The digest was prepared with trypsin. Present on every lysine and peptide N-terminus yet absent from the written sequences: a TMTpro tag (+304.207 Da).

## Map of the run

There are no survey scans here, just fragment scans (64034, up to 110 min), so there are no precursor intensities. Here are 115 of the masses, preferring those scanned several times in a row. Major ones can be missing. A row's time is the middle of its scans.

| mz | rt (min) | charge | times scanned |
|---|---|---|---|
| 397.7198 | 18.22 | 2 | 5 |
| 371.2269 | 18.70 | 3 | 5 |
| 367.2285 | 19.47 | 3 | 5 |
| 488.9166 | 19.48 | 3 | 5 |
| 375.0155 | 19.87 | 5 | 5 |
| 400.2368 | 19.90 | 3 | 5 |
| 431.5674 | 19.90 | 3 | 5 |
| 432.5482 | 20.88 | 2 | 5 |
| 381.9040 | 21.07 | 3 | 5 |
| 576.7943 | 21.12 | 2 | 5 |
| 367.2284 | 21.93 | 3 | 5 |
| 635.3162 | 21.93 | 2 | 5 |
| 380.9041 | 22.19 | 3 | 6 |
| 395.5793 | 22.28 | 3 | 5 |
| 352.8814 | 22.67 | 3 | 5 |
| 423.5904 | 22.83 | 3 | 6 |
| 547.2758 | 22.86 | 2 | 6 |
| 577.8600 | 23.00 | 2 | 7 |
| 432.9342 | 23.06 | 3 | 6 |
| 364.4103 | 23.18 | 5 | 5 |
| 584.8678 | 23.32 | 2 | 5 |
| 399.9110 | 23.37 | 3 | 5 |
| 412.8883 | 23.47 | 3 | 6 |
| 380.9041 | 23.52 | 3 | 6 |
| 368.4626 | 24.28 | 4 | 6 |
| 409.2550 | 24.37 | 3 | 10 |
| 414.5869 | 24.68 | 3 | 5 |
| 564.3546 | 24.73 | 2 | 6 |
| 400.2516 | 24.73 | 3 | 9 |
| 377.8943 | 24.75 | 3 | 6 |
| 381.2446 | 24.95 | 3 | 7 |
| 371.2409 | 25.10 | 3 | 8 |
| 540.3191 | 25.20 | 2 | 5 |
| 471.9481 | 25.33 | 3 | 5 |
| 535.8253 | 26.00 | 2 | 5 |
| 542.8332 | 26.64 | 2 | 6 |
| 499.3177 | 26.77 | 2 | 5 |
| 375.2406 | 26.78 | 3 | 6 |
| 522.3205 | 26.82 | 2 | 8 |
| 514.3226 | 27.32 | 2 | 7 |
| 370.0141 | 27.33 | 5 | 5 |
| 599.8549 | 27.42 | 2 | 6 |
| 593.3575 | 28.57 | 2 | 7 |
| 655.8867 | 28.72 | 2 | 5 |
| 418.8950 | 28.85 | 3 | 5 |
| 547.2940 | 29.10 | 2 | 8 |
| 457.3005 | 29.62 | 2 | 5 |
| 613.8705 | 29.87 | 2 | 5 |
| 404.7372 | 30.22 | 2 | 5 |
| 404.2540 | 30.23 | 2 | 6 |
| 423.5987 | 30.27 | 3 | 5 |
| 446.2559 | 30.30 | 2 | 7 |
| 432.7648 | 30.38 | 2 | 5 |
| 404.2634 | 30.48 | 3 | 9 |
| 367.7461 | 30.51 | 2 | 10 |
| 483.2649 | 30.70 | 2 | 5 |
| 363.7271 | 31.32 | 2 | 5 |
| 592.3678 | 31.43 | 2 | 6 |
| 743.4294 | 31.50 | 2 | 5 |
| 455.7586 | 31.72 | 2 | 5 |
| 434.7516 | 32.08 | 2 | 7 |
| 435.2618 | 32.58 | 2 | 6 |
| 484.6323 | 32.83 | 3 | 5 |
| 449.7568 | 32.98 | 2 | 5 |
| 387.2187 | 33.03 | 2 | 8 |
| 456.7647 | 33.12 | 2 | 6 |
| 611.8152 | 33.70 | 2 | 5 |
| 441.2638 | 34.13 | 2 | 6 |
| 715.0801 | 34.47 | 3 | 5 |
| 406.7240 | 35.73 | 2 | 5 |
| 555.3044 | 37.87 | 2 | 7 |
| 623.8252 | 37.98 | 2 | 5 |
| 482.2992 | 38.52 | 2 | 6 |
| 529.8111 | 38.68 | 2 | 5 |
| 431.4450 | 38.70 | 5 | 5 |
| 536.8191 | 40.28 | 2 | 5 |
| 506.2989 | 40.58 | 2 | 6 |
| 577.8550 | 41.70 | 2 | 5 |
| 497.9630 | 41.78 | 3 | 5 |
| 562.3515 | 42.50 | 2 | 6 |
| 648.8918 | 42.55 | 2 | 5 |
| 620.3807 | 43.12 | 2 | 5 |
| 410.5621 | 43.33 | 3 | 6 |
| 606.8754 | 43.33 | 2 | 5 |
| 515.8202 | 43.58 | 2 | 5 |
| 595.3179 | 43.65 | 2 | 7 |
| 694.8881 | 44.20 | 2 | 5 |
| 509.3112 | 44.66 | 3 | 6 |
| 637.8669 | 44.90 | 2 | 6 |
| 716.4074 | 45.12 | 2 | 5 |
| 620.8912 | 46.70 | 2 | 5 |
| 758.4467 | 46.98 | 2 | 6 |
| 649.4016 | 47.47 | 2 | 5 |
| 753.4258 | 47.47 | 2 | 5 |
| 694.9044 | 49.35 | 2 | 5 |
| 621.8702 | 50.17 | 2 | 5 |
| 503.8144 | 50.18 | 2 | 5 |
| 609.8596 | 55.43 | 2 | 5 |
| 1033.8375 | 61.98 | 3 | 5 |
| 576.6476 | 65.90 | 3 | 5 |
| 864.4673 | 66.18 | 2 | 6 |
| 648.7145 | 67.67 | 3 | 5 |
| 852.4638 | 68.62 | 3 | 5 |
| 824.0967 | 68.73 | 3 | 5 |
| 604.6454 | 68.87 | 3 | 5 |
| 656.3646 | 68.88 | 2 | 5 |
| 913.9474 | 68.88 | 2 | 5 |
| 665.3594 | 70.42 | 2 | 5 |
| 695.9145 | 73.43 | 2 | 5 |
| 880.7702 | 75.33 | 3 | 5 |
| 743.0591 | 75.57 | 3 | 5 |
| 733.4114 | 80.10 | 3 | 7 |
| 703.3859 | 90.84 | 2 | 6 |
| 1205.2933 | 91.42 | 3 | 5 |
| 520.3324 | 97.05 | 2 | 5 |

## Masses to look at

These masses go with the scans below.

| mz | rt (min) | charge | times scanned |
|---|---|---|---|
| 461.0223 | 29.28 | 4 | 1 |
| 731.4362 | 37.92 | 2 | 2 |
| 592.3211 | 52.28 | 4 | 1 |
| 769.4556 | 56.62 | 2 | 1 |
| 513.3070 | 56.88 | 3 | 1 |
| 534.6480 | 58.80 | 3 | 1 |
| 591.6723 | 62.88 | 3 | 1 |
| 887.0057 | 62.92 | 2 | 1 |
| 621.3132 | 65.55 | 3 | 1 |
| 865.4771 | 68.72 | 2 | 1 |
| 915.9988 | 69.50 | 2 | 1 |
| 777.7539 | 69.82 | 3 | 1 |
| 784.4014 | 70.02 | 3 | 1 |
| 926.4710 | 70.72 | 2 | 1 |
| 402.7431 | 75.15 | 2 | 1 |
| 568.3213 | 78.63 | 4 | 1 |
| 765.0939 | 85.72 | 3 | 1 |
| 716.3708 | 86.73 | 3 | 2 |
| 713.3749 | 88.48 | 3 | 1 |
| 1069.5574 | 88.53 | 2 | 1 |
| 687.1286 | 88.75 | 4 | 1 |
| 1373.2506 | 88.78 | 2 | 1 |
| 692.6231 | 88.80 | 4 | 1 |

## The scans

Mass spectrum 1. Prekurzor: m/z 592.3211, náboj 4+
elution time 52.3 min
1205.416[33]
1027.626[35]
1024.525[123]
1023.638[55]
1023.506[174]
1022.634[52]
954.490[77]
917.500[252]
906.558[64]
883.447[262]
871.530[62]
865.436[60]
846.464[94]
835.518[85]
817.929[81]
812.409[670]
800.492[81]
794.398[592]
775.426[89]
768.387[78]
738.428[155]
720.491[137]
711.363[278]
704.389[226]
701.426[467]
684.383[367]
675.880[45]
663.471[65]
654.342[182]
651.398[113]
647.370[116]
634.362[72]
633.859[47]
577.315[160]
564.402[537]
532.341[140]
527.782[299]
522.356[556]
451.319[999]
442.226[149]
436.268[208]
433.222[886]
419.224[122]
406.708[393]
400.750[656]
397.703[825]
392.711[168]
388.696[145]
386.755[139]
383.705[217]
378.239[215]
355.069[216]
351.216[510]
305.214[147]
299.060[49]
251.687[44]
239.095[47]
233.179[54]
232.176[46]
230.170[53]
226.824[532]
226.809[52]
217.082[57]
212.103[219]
Fragment ions: no assignments
Sequence: not identified

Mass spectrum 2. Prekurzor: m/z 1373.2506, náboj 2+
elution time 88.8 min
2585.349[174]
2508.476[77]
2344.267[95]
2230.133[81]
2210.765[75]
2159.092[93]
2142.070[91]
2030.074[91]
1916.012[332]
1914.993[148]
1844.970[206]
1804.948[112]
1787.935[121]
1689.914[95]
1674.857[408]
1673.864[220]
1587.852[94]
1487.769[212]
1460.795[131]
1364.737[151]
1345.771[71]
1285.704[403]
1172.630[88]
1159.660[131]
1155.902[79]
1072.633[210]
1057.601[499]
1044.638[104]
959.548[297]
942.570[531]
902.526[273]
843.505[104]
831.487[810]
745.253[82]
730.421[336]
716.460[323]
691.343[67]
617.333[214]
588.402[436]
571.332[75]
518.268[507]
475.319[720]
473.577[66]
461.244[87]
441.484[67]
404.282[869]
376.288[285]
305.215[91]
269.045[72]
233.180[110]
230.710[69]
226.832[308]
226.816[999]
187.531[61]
Fragment ions:
mz,ion
461.244,y4
518.268,y5
617.333,y6
730.421,y7
843.505,y8
942.570,y9
1057.601,y10
1172.630,y11
1285.704,y12
1487.769,y14
1673.864,y16
1914.993,y19
404.282,b1
475.319,b2
588.402,b3
716.460,b4
831.487,b5
902.526,b6
959.548,b7
1072.633,b8
1159.660,b9
1345.771,b11
1460.795,b12
376.288,a1
1044.638,a8
1364.737,prec-NH3 2+
305.215,cleaved tag
1674.857,y16 M+1
1916.012,y19 M+1
Sequence: VALQDAGLSVSDIDDVILVGGQTR, probability 0.99

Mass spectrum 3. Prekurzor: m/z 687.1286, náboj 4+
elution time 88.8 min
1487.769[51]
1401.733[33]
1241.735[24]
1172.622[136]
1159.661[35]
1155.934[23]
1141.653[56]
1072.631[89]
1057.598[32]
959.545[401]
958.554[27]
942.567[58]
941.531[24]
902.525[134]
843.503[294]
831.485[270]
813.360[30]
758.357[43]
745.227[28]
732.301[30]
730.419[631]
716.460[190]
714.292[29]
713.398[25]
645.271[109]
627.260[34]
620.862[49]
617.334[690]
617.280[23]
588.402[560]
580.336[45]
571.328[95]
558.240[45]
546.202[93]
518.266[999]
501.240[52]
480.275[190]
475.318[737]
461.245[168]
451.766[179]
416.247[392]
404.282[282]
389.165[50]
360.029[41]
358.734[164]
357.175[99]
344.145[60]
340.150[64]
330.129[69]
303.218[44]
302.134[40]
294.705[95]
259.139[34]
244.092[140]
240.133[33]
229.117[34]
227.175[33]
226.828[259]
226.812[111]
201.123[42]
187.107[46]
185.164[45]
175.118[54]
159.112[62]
Same neutral mass as scan 2, at another charge and at about the same time. Recurring here: scan 2's y5, y6, y7, y8, y9, y10, y11 and y14.
Fragment ions:
mz,ion
175.118,y1
461.245,y4
518.266,y5
617.334,y6
730.419,y7
843.503,y8
942.567,y9
1057.598,y10
1172.622,y11
1487.769,y14
404.282,b1
475.318,b2
588.402,b3
716.460,b4
831.485,b5
902.525,b6
959.545,b7
1072.631,b8
1159.661,b9
259.139,y2-NH3
501.240,y5-NH3
713.398,y7-NH3
941.531,b7-H2O
1141.653,b9-H2O
159.112,int. SV-CO
187.107,int. SV
201.123,int. LS
227.175,int. IL
229.117,int. DI
244.092,int. QD
302.134,int. VSD
330.129,int. DDV
344.145,int. DID
357.175,int. LQD
389.165,int. SVSD
Sequence: VALQDAGLSVSDIDDVILVGGQTR, probability 0.99

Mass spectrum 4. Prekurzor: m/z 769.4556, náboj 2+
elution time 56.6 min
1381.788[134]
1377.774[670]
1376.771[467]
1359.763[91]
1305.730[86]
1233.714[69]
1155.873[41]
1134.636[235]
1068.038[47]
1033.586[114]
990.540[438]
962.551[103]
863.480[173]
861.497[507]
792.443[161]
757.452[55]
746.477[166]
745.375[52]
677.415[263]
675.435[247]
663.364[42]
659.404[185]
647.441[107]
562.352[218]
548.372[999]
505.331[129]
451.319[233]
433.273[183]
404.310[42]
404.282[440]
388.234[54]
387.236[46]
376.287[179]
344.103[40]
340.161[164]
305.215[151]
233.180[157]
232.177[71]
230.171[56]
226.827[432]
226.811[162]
Fragment ions:
mz,ion
451.319,y1
548.372,y2
677.415,y3
792.443,y4
863.480,y5
1033.586,y7
1134.636,y8
404.282,b1
505.331,b2
562.352,b3
675.435,b4
746.477,b5
861.497,b6
990.540,b7
659.404,y3-H2O
376.287,a1
647.441,a4
962.551,a7
305.215,cleaved tag
Sequence: VTGLADEPK, probability 0.99

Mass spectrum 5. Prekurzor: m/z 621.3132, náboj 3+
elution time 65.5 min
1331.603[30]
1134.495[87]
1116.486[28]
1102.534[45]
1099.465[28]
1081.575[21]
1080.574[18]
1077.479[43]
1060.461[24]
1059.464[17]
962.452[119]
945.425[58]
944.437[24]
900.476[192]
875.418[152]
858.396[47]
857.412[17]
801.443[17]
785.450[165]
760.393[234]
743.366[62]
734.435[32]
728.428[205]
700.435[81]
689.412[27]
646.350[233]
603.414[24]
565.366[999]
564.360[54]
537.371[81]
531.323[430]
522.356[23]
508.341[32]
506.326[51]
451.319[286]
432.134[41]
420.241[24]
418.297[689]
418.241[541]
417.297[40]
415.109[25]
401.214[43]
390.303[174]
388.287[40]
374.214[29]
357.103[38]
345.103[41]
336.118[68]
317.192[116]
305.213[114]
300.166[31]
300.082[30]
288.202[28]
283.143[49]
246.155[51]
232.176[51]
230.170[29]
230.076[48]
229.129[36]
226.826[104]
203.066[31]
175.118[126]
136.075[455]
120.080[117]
Fragment ions:
mz,ion
175.118,y1
246.155,y2
317.192,y3
418.241,y4
531.323,y5
646.350,y6
760.393,y7
875.418,y8
962.452,y9
1077.479,y10
1134.495,y11
418.297,b1
565.366,b2
728.428,b3
785.450,b4
900.476,b5
1102.534,b7
1331.603,b9
229.129,y2-NH3
300.166,y3-NH3
401.214,y4-NH3
743.366,y7-NH3
857.412,y8-H2O
858.396,y8-NH3
944.437,y9-H2O
945.425,y9-NH3
1059.464,y10-H2O
1060.461,y10-NH3
1116.486,y11-H2O
390.303,a1
537.371,a2
700.435,a3
203.066,int. DS
230.076,int. DN
336.118,int. YGD
345.103,int. DND
432.134,int. DSDN
120.080,imm F
136.075,imm Y
305.213,cleaved tag
Sequence: IFYGDSDNDITAAR, probability 0.99

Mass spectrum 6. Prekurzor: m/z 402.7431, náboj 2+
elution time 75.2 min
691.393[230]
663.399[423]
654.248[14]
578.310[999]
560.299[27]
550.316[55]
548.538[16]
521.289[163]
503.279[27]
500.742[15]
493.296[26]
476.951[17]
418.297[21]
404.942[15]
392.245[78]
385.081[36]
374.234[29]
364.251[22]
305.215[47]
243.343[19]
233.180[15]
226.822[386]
Fragment ions: no assignments
Sequence: not identified

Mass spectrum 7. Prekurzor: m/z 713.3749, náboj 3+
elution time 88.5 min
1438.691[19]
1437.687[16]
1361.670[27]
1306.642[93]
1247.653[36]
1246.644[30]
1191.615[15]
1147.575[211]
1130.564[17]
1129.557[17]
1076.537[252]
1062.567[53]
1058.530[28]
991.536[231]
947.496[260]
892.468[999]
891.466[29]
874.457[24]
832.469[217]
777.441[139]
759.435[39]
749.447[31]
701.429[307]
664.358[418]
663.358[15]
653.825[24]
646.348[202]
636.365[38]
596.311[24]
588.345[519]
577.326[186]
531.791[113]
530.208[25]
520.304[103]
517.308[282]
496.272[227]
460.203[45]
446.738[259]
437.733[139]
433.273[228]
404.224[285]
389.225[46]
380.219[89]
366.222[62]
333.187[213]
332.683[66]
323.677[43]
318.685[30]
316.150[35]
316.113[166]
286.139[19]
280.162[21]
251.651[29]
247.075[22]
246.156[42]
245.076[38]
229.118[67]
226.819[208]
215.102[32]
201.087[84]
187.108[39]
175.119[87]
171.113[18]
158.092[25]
Fragment ions:
mz,ion
175.119,y1
246.156,y2
333.187,y3
404.224,y4
517.308,y5
588.345,y6
701.429,y7
832.469,y8
947.496,y9
1076.537,y10
1147.575,y11
1246.644,y12
1361.670,y13
433.273,b1
520.304,b2
577.326,b3
664.358,b4
777.441,b5
892.468,b6
991.536,b7
1062.567,b8
1191.615,b9
1306.642,b10
1437.687,b11
158.092,y1-NH3
1058.530,y10-H2O
1129.557,y11-H2O
646.348,b4-H2O
759.435,b5-H2O
874.457,b6-H2O
636.365,a4
749.447,a5
171.113,int. VA
187.108,int. DV-CO
201.087,int. AE
215.102,int. DV
229.118,int. LD
245.076,int. ED
247.075,int. DM
286.139,int. DVA
316.113,int. AED
316.150,int. SLD
1130.564,y11-H2O M+1
1247.653,y12 M+1
1438.691,b11 M+1
Sequence: QSGSLDVAEDMLALASAR, probability 0.99

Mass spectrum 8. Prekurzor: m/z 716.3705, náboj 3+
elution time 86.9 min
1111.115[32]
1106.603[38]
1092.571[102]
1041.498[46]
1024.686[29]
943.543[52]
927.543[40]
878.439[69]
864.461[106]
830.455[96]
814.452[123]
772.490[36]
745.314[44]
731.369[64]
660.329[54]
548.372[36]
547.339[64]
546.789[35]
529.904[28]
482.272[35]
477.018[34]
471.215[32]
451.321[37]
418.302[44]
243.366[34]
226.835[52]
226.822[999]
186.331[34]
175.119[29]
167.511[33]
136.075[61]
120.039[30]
Fragment ions:
mz,ion
175.119,y1
660.329,y6
731.369,y7
878.439,y8
1041.498,y9
418.302,b1
547.339,b2
830.455,b5
943.543,b6
1106.603,b7
136.075,imm Y
Sequence: LEPGELYYFAGIDEAR, probability 0.99

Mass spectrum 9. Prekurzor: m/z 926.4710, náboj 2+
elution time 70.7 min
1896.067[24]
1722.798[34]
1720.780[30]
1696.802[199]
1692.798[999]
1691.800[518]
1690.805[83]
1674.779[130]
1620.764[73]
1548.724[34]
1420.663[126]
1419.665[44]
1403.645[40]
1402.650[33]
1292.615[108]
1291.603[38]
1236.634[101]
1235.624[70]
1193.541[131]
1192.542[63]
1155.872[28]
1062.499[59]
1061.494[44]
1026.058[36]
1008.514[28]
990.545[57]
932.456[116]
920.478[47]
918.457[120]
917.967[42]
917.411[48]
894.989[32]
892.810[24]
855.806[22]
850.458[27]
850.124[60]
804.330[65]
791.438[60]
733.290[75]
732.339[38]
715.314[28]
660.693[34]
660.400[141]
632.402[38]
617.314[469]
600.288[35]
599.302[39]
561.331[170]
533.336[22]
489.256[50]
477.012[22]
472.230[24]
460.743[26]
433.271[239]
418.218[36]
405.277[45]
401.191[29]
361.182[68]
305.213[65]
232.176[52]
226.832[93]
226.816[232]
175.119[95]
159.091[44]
Fragment ions:
mz,ion
175.119,y1
418.218,y3
489.256,y4
617.314,y5
732.339,y6
932.456,y8
1061.494,y9
1192.542,y10
1291.603,y11
1419.665,y12
433.271,b1
561.331,b2
660.400,b3
791.438,b4
920.478,b5
1235.624,b8
401.191,y3-NH3
472.230,y4-NH3
600.288,y5-NH3
715.314,y6-NH3
1402.650,y12-NH3
405.277,a1
533.336,a2
632.402,a3
159.091,imm W
305.213,cleaved tag
1062.499,y9 M+1
1236.634,b8 M+1
1403.645,y12-NH3 M+1
Sequence: QQVMESLDQAGWR, probability 0.99

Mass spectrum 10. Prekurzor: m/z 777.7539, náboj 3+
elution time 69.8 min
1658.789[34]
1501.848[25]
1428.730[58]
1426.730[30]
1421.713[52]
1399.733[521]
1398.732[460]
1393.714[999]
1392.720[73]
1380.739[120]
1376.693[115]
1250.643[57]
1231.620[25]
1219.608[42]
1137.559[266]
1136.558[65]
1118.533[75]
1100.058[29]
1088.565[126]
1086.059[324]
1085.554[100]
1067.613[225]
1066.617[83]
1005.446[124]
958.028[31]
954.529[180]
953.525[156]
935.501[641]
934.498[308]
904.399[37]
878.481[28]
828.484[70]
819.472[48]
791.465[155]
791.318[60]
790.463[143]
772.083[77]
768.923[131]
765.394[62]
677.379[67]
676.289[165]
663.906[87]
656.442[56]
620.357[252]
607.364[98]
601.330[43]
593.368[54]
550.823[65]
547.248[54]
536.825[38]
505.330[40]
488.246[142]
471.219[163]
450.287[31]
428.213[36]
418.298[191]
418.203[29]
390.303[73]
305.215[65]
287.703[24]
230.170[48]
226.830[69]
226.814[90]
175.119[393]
Fragment ions:
mz,ion
175.119,y1
418.203,y3
547.248,y4
676.289,y5
791.318,y6
904.399,y7
1005.446,y8
1118.533,y9
1231.620,y10
1658.789,y14
418.298,b1
287.703,b2 2+
450.287,b5 2+
550.823,b7 2+
607.364,b8 2+
663.906,b9 2+
828.484,b12 2+
656.442,b3-NH3
390.303,a1
772.083,prec-NH3 3+
305.215,cleaved tag
Sequence: IRVPENSLITLDEENER, probability 0.99
Apparently also in the isolation window: LSDGIYLPTDR, charge 2, m/z 777.43; its peaks: y4 488.246, b2 505.330, y5 601.330, b3 620.357, b4 677.379, b5 790.463, y8 934.498, b6 953.525, b7 1066.617, y10 1136.558

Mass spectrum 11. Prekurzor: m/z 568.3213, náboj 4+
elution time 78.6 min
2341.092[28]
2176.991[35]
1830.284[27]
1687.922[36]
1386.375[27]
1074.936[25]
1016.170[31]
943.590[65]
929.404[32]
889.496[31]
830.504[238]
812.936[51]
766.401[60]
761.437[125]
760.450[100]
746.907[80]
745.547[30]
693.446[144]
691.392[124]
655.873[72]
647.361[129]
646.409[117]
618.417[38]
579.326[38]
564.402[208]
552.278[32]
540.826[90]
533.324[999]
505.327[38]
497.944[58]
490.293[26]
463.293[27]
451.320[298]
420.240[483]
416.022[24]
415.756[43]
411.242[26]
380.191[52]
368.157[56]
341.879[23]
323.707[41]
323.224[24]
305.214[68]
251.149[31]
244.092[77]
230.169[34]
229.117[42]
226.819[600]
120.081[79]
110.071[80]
Fragment ions:
mz,ion
451.320,y1
564.402,y2
693.446,y3
830.504,y4
415.756,y4 2+
943.590,y5
540.826,y6 2+
655.873,y8 2+
691.392,y9 2+
812.936,y11 2+
420.240,b1
533.324,b2
646.409,b3
761.437,b4
889.496,b5
463.293,y5-H2O 2+
647.361,y8-NH3 2+
746.907,y10-NH3 2+
505.327,a2
618.417,a3
229.117,int. LD
244.092,int. DQ
251.149,int. HL
368.157,int. TEH
380.191,int. EHL
110.071,imm H
305.214,cleaved tag
Sequence: N[Deamidated]LLDQATEHLHELK, probability 0.99

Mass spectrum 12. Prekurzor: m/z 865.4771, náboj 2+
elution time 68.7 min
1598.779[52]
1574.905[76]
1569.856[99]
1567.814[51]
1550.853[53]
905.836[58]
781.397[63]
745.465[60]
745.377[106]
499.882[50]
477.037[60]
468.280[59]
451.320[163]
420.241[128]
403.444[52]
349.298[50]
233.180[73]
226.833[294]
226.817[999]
Fragment ions: no assignments
Sequence: none found

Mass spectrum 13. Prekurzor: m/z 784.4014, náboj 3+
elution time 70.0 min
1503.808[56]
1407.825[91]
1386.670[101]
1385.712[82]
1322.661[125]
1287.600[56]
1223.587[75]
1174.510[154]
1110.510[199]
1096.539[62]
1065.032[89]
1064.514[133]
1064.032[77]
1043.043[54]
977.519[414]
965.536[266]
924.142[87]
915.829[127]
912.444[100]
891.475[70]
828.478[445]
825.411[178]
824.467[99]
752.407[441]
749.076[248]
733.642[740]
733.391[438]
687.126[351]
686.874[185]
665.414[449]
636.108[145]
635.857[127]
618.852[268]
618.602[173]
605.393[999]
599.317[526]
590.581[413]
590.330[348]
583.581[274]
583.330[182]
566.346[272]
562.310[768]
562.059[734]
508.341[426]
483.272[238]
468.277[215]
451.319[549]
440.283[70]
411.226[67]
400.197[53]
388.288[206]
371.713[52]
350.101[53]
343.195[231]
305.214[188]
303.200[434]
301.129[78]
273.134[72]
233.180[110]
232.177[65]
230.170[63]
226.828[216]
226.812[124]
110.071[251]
Fragment ions:
mz,ion
451.319,y1
566.346,y2
665.414,y3
828.478,y4
965.536,y5
483.272,y5 2+
468.277,b1
599.317,b2
825.411,b4
912.444,b5
1174.510,b7
1287.600,b8
1386.670,b9
1110.510,b7-CH4SO
1223.587,b8-CH4SO
1322.661,b9-CH4SO
440.283,a1
350.101,int. SM[Oxidation]D
400.197,int. VHY
110.071,imm H
305.214,cleaved tag
Sequence: YMPESM[Oxidation]DIVHYVDK, probability 0.99

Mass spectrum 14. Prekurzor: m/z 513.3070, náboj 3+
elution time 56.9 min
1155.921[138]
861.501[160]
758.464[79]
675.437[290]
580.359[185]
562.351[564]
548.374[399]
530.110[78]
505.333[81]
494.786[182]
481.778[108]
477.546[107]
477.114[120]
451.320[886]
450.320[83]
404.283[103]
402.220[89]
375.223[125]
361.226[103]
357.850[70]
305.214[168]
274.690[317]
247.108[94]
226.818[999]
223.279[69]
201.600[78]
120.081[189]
The same neutral mass as scan 4, at another charge and at about the same time. The peaks in common include that scan's b1, b2, b3, b4, b6, y1 and y2.
Fragment ions:
mz,ion
451.320,y1
548.374,y2
274.690,y2 2+
404.283,b1
505.333,b2
562.351,b3
675.437,b4
861.501,b6
305.214,cleaved tag
Sequence: VTGLADEPK, probability 0.99

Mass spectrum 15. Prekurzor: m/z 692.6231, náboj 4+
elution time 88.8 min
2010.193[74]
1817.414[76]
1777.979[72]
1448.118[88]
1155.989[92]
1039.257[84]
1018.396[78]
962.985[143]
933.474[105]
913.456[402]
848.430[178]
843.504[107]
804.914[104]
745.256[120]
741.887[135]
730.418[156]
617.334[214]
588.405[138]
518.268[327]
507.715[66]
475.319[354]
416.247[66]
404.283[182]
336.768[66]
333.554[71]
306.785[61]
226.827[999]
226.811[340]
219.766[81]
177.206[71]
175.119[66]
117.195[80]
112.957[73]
Fragment ions:
mz,ion
175.119,y1
518.268,y5
617.334,y6
730.418,y7
843.504,y8
804.914,y15 2+
848.430,y16 2+
933.474,y18 2+
404.283,b1
475.319,b2
588.405,b3
Sequence: VALQDAGLSVSDIDDVILVGGQTR, carrying a sodium ion in place of a proton (+21.982 Da) at an undetermined site, probability 0.40

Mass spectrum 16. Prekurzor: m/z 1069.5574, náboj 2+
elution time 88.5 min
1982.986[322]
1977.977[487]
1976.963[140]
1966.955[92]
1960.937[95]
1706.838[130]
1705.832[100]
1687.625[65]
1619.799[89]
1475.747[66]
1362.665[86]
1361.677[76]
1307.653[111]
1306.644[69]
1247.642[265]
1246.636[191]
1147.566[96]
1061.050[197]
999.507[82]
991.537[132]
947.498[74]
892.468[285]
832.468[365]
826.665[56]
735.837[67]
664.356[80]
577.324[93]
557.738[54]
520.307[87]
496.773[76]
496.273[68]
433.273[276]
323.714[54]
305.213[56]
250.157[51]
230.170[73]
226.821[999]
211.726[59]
Same neutral mass as scan 7, at another charge and at about the same time. Shared peaks include scan 7's b6, b7, b10, y8, y9, y11, y12 and y13.
Fragment ions:
mz,ion
832.468,y8
947.498,y9
1147.566,y11
1246.636,y12
1361.677,y13
1705.832,y17
433.273,b1
520.307,b2
577.324,b3
664.356,b4
892.468,b6
991.537,b7
1306.644,b10
1061.050,prec-NH3 2+
305.213,cleaved tag
1247.642,y12 M+1
1307.653,b10 M+1
1706.838,y17 M+1
Sequence: QSGSLDVAEDMLALASAR, probability 0.99

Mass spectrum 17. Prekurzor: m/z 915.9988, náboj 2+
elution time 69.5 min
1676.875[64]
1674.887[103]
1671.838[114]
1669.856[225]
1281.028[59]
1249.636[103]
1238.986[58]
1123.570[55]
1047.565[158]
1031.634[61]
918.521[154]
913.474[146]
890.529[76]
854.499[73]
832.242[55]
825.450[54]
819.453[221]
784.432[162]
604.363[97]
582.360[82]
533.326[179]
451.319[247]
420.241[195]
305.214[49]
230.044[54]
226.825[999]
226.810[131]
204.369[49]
Fragment ions:
mz,ion
451.319,y1
784.432,y3
913.474,y4
420.241,b1
533.326,b2
604.363,b3
819.453,b5
918.521,b6
1047.565,b7
890.529,a6
305.214,cleaved tag
Sequence: DIATNVEWM[Oxidation]K, probability 0.55; DIATNVEW[Oxidation]MK, probability 0.45

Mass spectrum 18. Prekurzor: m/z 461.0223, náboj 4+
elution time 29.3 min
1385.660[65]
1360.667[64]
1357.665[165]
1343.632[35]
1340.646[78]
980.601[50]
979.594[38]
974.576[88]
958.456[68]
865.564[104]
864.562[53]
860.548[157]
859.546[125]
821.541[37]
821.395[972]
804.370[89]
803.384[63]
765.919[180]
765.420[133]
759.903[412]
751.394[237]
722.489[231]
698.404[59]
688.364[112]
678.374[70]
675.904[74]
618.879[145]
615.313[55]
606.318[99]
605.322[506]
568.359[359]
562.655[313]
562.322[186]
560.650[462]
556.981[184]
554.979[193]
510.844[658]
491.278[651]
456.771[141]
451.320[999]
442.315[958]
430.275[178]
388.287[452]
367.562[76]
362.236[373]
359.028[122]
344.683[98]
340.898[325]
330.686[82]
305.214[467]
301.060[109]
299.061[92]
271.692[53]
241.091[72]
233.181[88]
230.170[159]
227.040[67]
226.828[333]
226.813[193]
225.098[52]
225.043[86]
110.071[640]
Fragment ions:
mz,ion
451.320,y1
442.315,y2 2+
510.844,y3 2+
340.898,y3 3+
568.359,y4 2+
618.879,y5 2+
675.904,y6 2+
362.236,b1
491.278,b2
605.322,b3
821.395,b5
958.456,b6
688.364,b4-H2O
803.384,b5-H2O
804.370,b5-NH3
456.771,prec-NH3 4+
110.071,imm H
305.214,cleaved tag
Sequence: GENTDHKK, probability 0.99

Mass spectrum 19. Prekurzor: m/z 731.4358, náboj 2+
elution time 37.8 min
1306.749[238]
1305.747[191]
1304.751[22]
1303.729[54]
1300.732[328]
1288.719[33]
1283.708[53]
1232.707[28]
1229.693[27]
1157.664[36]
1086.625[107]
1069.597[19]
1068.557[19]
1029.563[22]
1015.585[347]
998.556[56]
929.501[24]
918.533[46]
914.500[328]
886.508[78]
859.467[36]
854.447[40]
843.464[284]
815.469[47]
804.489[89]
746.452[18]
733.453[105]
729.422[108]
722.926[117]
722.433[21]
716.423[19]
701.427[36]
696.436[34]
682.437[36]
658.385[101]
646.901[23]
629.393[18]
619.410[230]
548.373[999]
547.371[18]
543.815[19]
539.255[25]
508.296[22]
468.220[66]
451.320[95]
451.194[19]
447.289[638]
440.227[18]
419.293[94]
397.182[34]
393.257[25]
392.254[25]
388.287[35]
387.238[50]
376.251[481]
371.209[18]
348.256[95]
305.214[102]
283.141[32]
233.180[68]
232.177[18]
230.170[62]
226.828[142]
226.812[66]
Fragment ions:
mz,ion
451.320,y1
548.373,y2
619.410,y3
733.453,y4
804.489,y5
918.533,y6
1015.585,y7
508.296,y7 2+
1086.625,y8
543.815,y8 2+
376.251,b1
447.289,b2
658.385,b4
729.422,b5
843.464,b6
914.500,b7
716.423,y4-NH3
998.556,y7-NH3
1069.597,y8-NH3
348.256,a1
419.293,a2
701.427,a5
815.469,a6
886.508,a7
722.433,prec-H2O 2+
722.926,prec-NH3 2+
283.141,int. APN
397.182,int. PNAN
468.220,int. PNANA
305.214,cleaved tag
Sequence: AAPNANAPK, probability 0.99

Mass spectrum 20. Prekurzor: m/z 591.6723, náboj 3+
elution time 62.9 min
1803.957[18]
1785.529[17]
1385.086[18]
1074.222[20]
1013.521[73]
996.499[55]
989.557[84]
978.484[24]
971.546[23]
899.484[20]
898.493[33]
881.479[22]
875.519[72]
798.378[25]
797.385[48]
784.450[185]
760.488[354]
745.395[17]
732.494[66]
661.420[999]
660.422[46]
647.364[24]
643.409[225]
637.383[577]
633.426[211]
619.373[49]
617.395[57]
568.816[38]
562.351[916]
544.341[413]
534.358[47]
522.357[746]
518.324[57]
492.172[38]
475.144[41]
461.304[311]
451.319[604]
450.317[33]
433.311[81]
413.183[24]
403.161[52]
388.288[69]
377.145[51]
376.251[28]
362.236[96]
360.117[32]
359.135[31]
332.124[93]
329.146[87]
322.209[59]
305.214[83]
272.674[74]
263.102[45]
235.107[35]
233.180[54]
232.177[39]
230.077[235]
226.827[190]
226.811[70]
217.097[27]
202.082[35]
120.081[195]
Fragment ions:
mz,ion
451.319,y1
522.357,y2
637.383,y3
784.450,y4
898.493,y5
1013.521,y6
362.236,b1
461.304,b2
562.351,b3
661.420,b4
760.488,b5
875.519,b6
989.557,b7
619.373,y3-H2O
996.499,y6-NH3
544.341,b3-H2O
643.409,b4-H2O
971.546,b7-H2O
433.311,a2
534.358,a3
633.426,a4
732.494,a5
202.082,int. N[Deamidated]N-CO
230.077,int. N[Deamidated]N
235.107,int. FD-CO
263.102,int. FD
329.146,int. VN[Deamidated]N
377.145,int. N[Deamidated]NF
492.172,int. N[Deamidated]NFD
120.081,imm F
305.214,cleaved tag
Sequence: GVTVVN[Deamidated]NFDAK, probability 0.95

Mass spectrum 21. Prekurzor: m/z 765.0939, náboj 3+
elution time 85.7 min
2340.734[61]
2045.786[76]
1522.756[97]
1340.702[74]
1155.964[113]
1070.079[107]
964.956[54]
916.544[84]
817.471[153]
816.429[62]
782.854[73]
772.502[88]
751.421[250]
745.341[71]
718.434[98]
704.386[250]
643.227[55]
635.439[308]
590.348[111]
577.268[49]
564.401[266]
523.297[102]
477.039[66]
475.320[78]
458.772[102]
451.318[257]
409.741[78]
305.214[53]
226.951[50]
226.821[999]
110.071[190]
Fragment ions:
mz,ion
451.318,y1
564.401,y2
635.439,y3
772.502,y4
475.320,b2
590.348,b3
704.386,b4
817.471,b5
916.544,b6
110.071,imm H
305.214,cleaved tag
Sequence: GLN[Deamidated]NLVEEFEAHAIK, probability 0.95; GLNN[Deamidated]LVEEFEAHAIK, probability 0.05

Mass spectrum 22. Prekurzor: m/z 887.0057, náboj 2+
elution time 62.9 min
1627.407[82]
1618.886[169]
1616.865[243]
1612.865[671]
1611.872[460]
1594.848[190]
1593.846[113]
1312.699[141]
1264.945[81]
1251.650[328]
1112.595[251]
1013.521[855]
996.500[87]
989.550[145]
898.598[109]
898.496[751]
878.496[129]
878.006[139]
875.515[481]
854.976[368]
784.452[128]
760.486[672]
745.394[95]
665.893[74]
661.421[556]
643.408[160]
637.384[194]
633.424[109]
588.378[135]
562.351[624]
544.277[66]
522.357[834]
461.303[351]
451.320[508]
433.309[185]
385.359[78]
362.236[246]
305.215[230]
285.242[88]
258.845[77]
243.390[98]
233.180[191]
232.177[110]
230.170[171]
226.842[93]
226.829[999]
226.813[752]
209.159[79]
The same neutral mass as scan 20, at another charge and at about the same time. The peaks in common include scan 20's b6, b7, y1, y2, y3, y4, y5 and y6.
Fragment ions:
mz,ion
451.320,y1
522.357,y2
637.384,y3
784.452,y4
898.496,y5
1013.521,y6
1112.595,y7
1312.699,y9
362.236,b1
461.303,b2
562.351,b3
661.421,b4
760.486,b5
875.515,b6
989.550,b7
1251.650,b9
996.500,y6-NH3
643.408,b4-H2O
433.309,a2
633.424,a4
878.006,prec-H2O 2+
878.496,prec-NH3 2+
305.215,cleaved tag
Sequence: GVTVVN[Deamidated]NFDAK, probability 0.99

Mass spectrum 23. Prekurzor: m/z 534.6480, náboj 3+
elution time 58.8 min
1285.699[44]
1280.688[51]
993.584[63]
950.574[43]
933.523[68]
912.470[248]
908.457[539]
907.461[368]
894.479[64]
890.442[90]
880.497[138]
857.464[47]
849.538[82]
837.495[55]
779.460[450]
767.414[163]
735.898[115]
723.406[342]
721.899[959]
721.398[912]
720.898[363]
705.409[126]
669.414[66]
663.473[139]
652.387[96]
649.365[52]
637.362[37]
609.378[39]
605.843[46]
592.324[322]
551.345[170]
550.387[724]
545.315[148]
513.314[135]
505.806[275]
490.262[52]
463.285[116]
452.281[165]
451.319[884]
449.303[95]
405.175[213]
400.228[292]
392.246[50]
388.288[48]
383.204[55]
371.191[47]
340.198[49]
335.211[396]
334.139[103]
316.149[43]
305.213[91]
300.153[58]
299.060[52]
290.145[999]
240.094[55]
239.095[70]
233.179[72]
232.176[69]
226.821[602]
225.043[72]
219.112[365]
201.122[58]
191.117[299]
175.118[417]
Fragment ions:
mz,ion
175.118,y1
400.228,y4
513.314,y5
669.414,y6
335.211,y6 2+
505.806,y9 2+
605.843,y11 2+
392.246,b1
463.285,b2
592.324,b3
705.409,b4
933.523,b6
545.315,b7 2+
383.204,y4-NH3
652.387,y6-NH3
767.414,y7-NH3
880.497,y8-NH3
993.584,y9-NH3
305.213,cleaved tag
Sequence: SAEILDRIPAGR, probability 0.99

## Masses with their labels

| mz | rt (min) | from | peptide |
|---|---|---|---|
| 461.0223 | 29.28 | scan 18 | GENTDHKK |
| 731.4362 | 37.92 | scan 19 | AAPNANAPK |
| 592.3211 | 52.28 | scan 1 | unassigned |
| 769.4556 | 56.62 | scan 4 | VTGLADEPK |
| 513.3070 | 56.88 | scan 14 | VTGLADEPK |
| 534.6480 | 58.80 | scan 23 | SAEILDRIPAGR |
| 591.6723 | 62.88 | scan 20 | GVTVVN[Deamidated]NFDAK |
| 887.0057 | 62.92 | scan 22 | GVTVVN[Deamidated]NFDAK |
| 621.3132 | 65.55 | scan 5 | IFYGDSDNDITAAR |
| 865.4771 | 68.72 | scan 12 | unassigned |
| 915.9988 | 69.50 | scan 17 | DIATNVEWM[Oxidation]K (site uncertain) |
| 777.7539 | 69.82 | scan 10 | IRVPENSLITLDEENER |
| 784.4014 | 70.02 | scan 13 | YMPESM[Oxidation]DIVHYVDK |
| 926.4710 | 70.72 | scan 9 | QQVMESLDQAGWR |
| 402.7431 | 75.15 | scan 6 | unassigned |
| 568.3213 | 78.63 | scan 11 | N[Deamidated]LLDQATEHLHELK |
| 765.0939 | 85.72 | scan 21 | GLN[Deamidated]NLVEEFEAHAIK (site uncertain) |
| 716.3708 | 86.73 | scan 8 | LEPGELYYFAGIDEAR |
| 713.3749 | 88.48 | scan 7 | QSGSLDVAEDMLALASAR |
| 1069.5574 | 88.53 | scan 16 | QSGSLDVAEDMLALASAR |
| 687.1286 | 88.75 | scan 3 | VALQDAGLSVSDIDDVILVGGQTR |
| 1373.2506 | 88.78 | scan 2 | VALQDAGLSVSDIDDVILVGGQTR |
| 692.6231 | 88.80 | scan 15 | VALQDAGLSVSDIDDVILVGGQTR with a sodium ion in place of a proton (+21.982 Da); the site is not settled (only a guess) |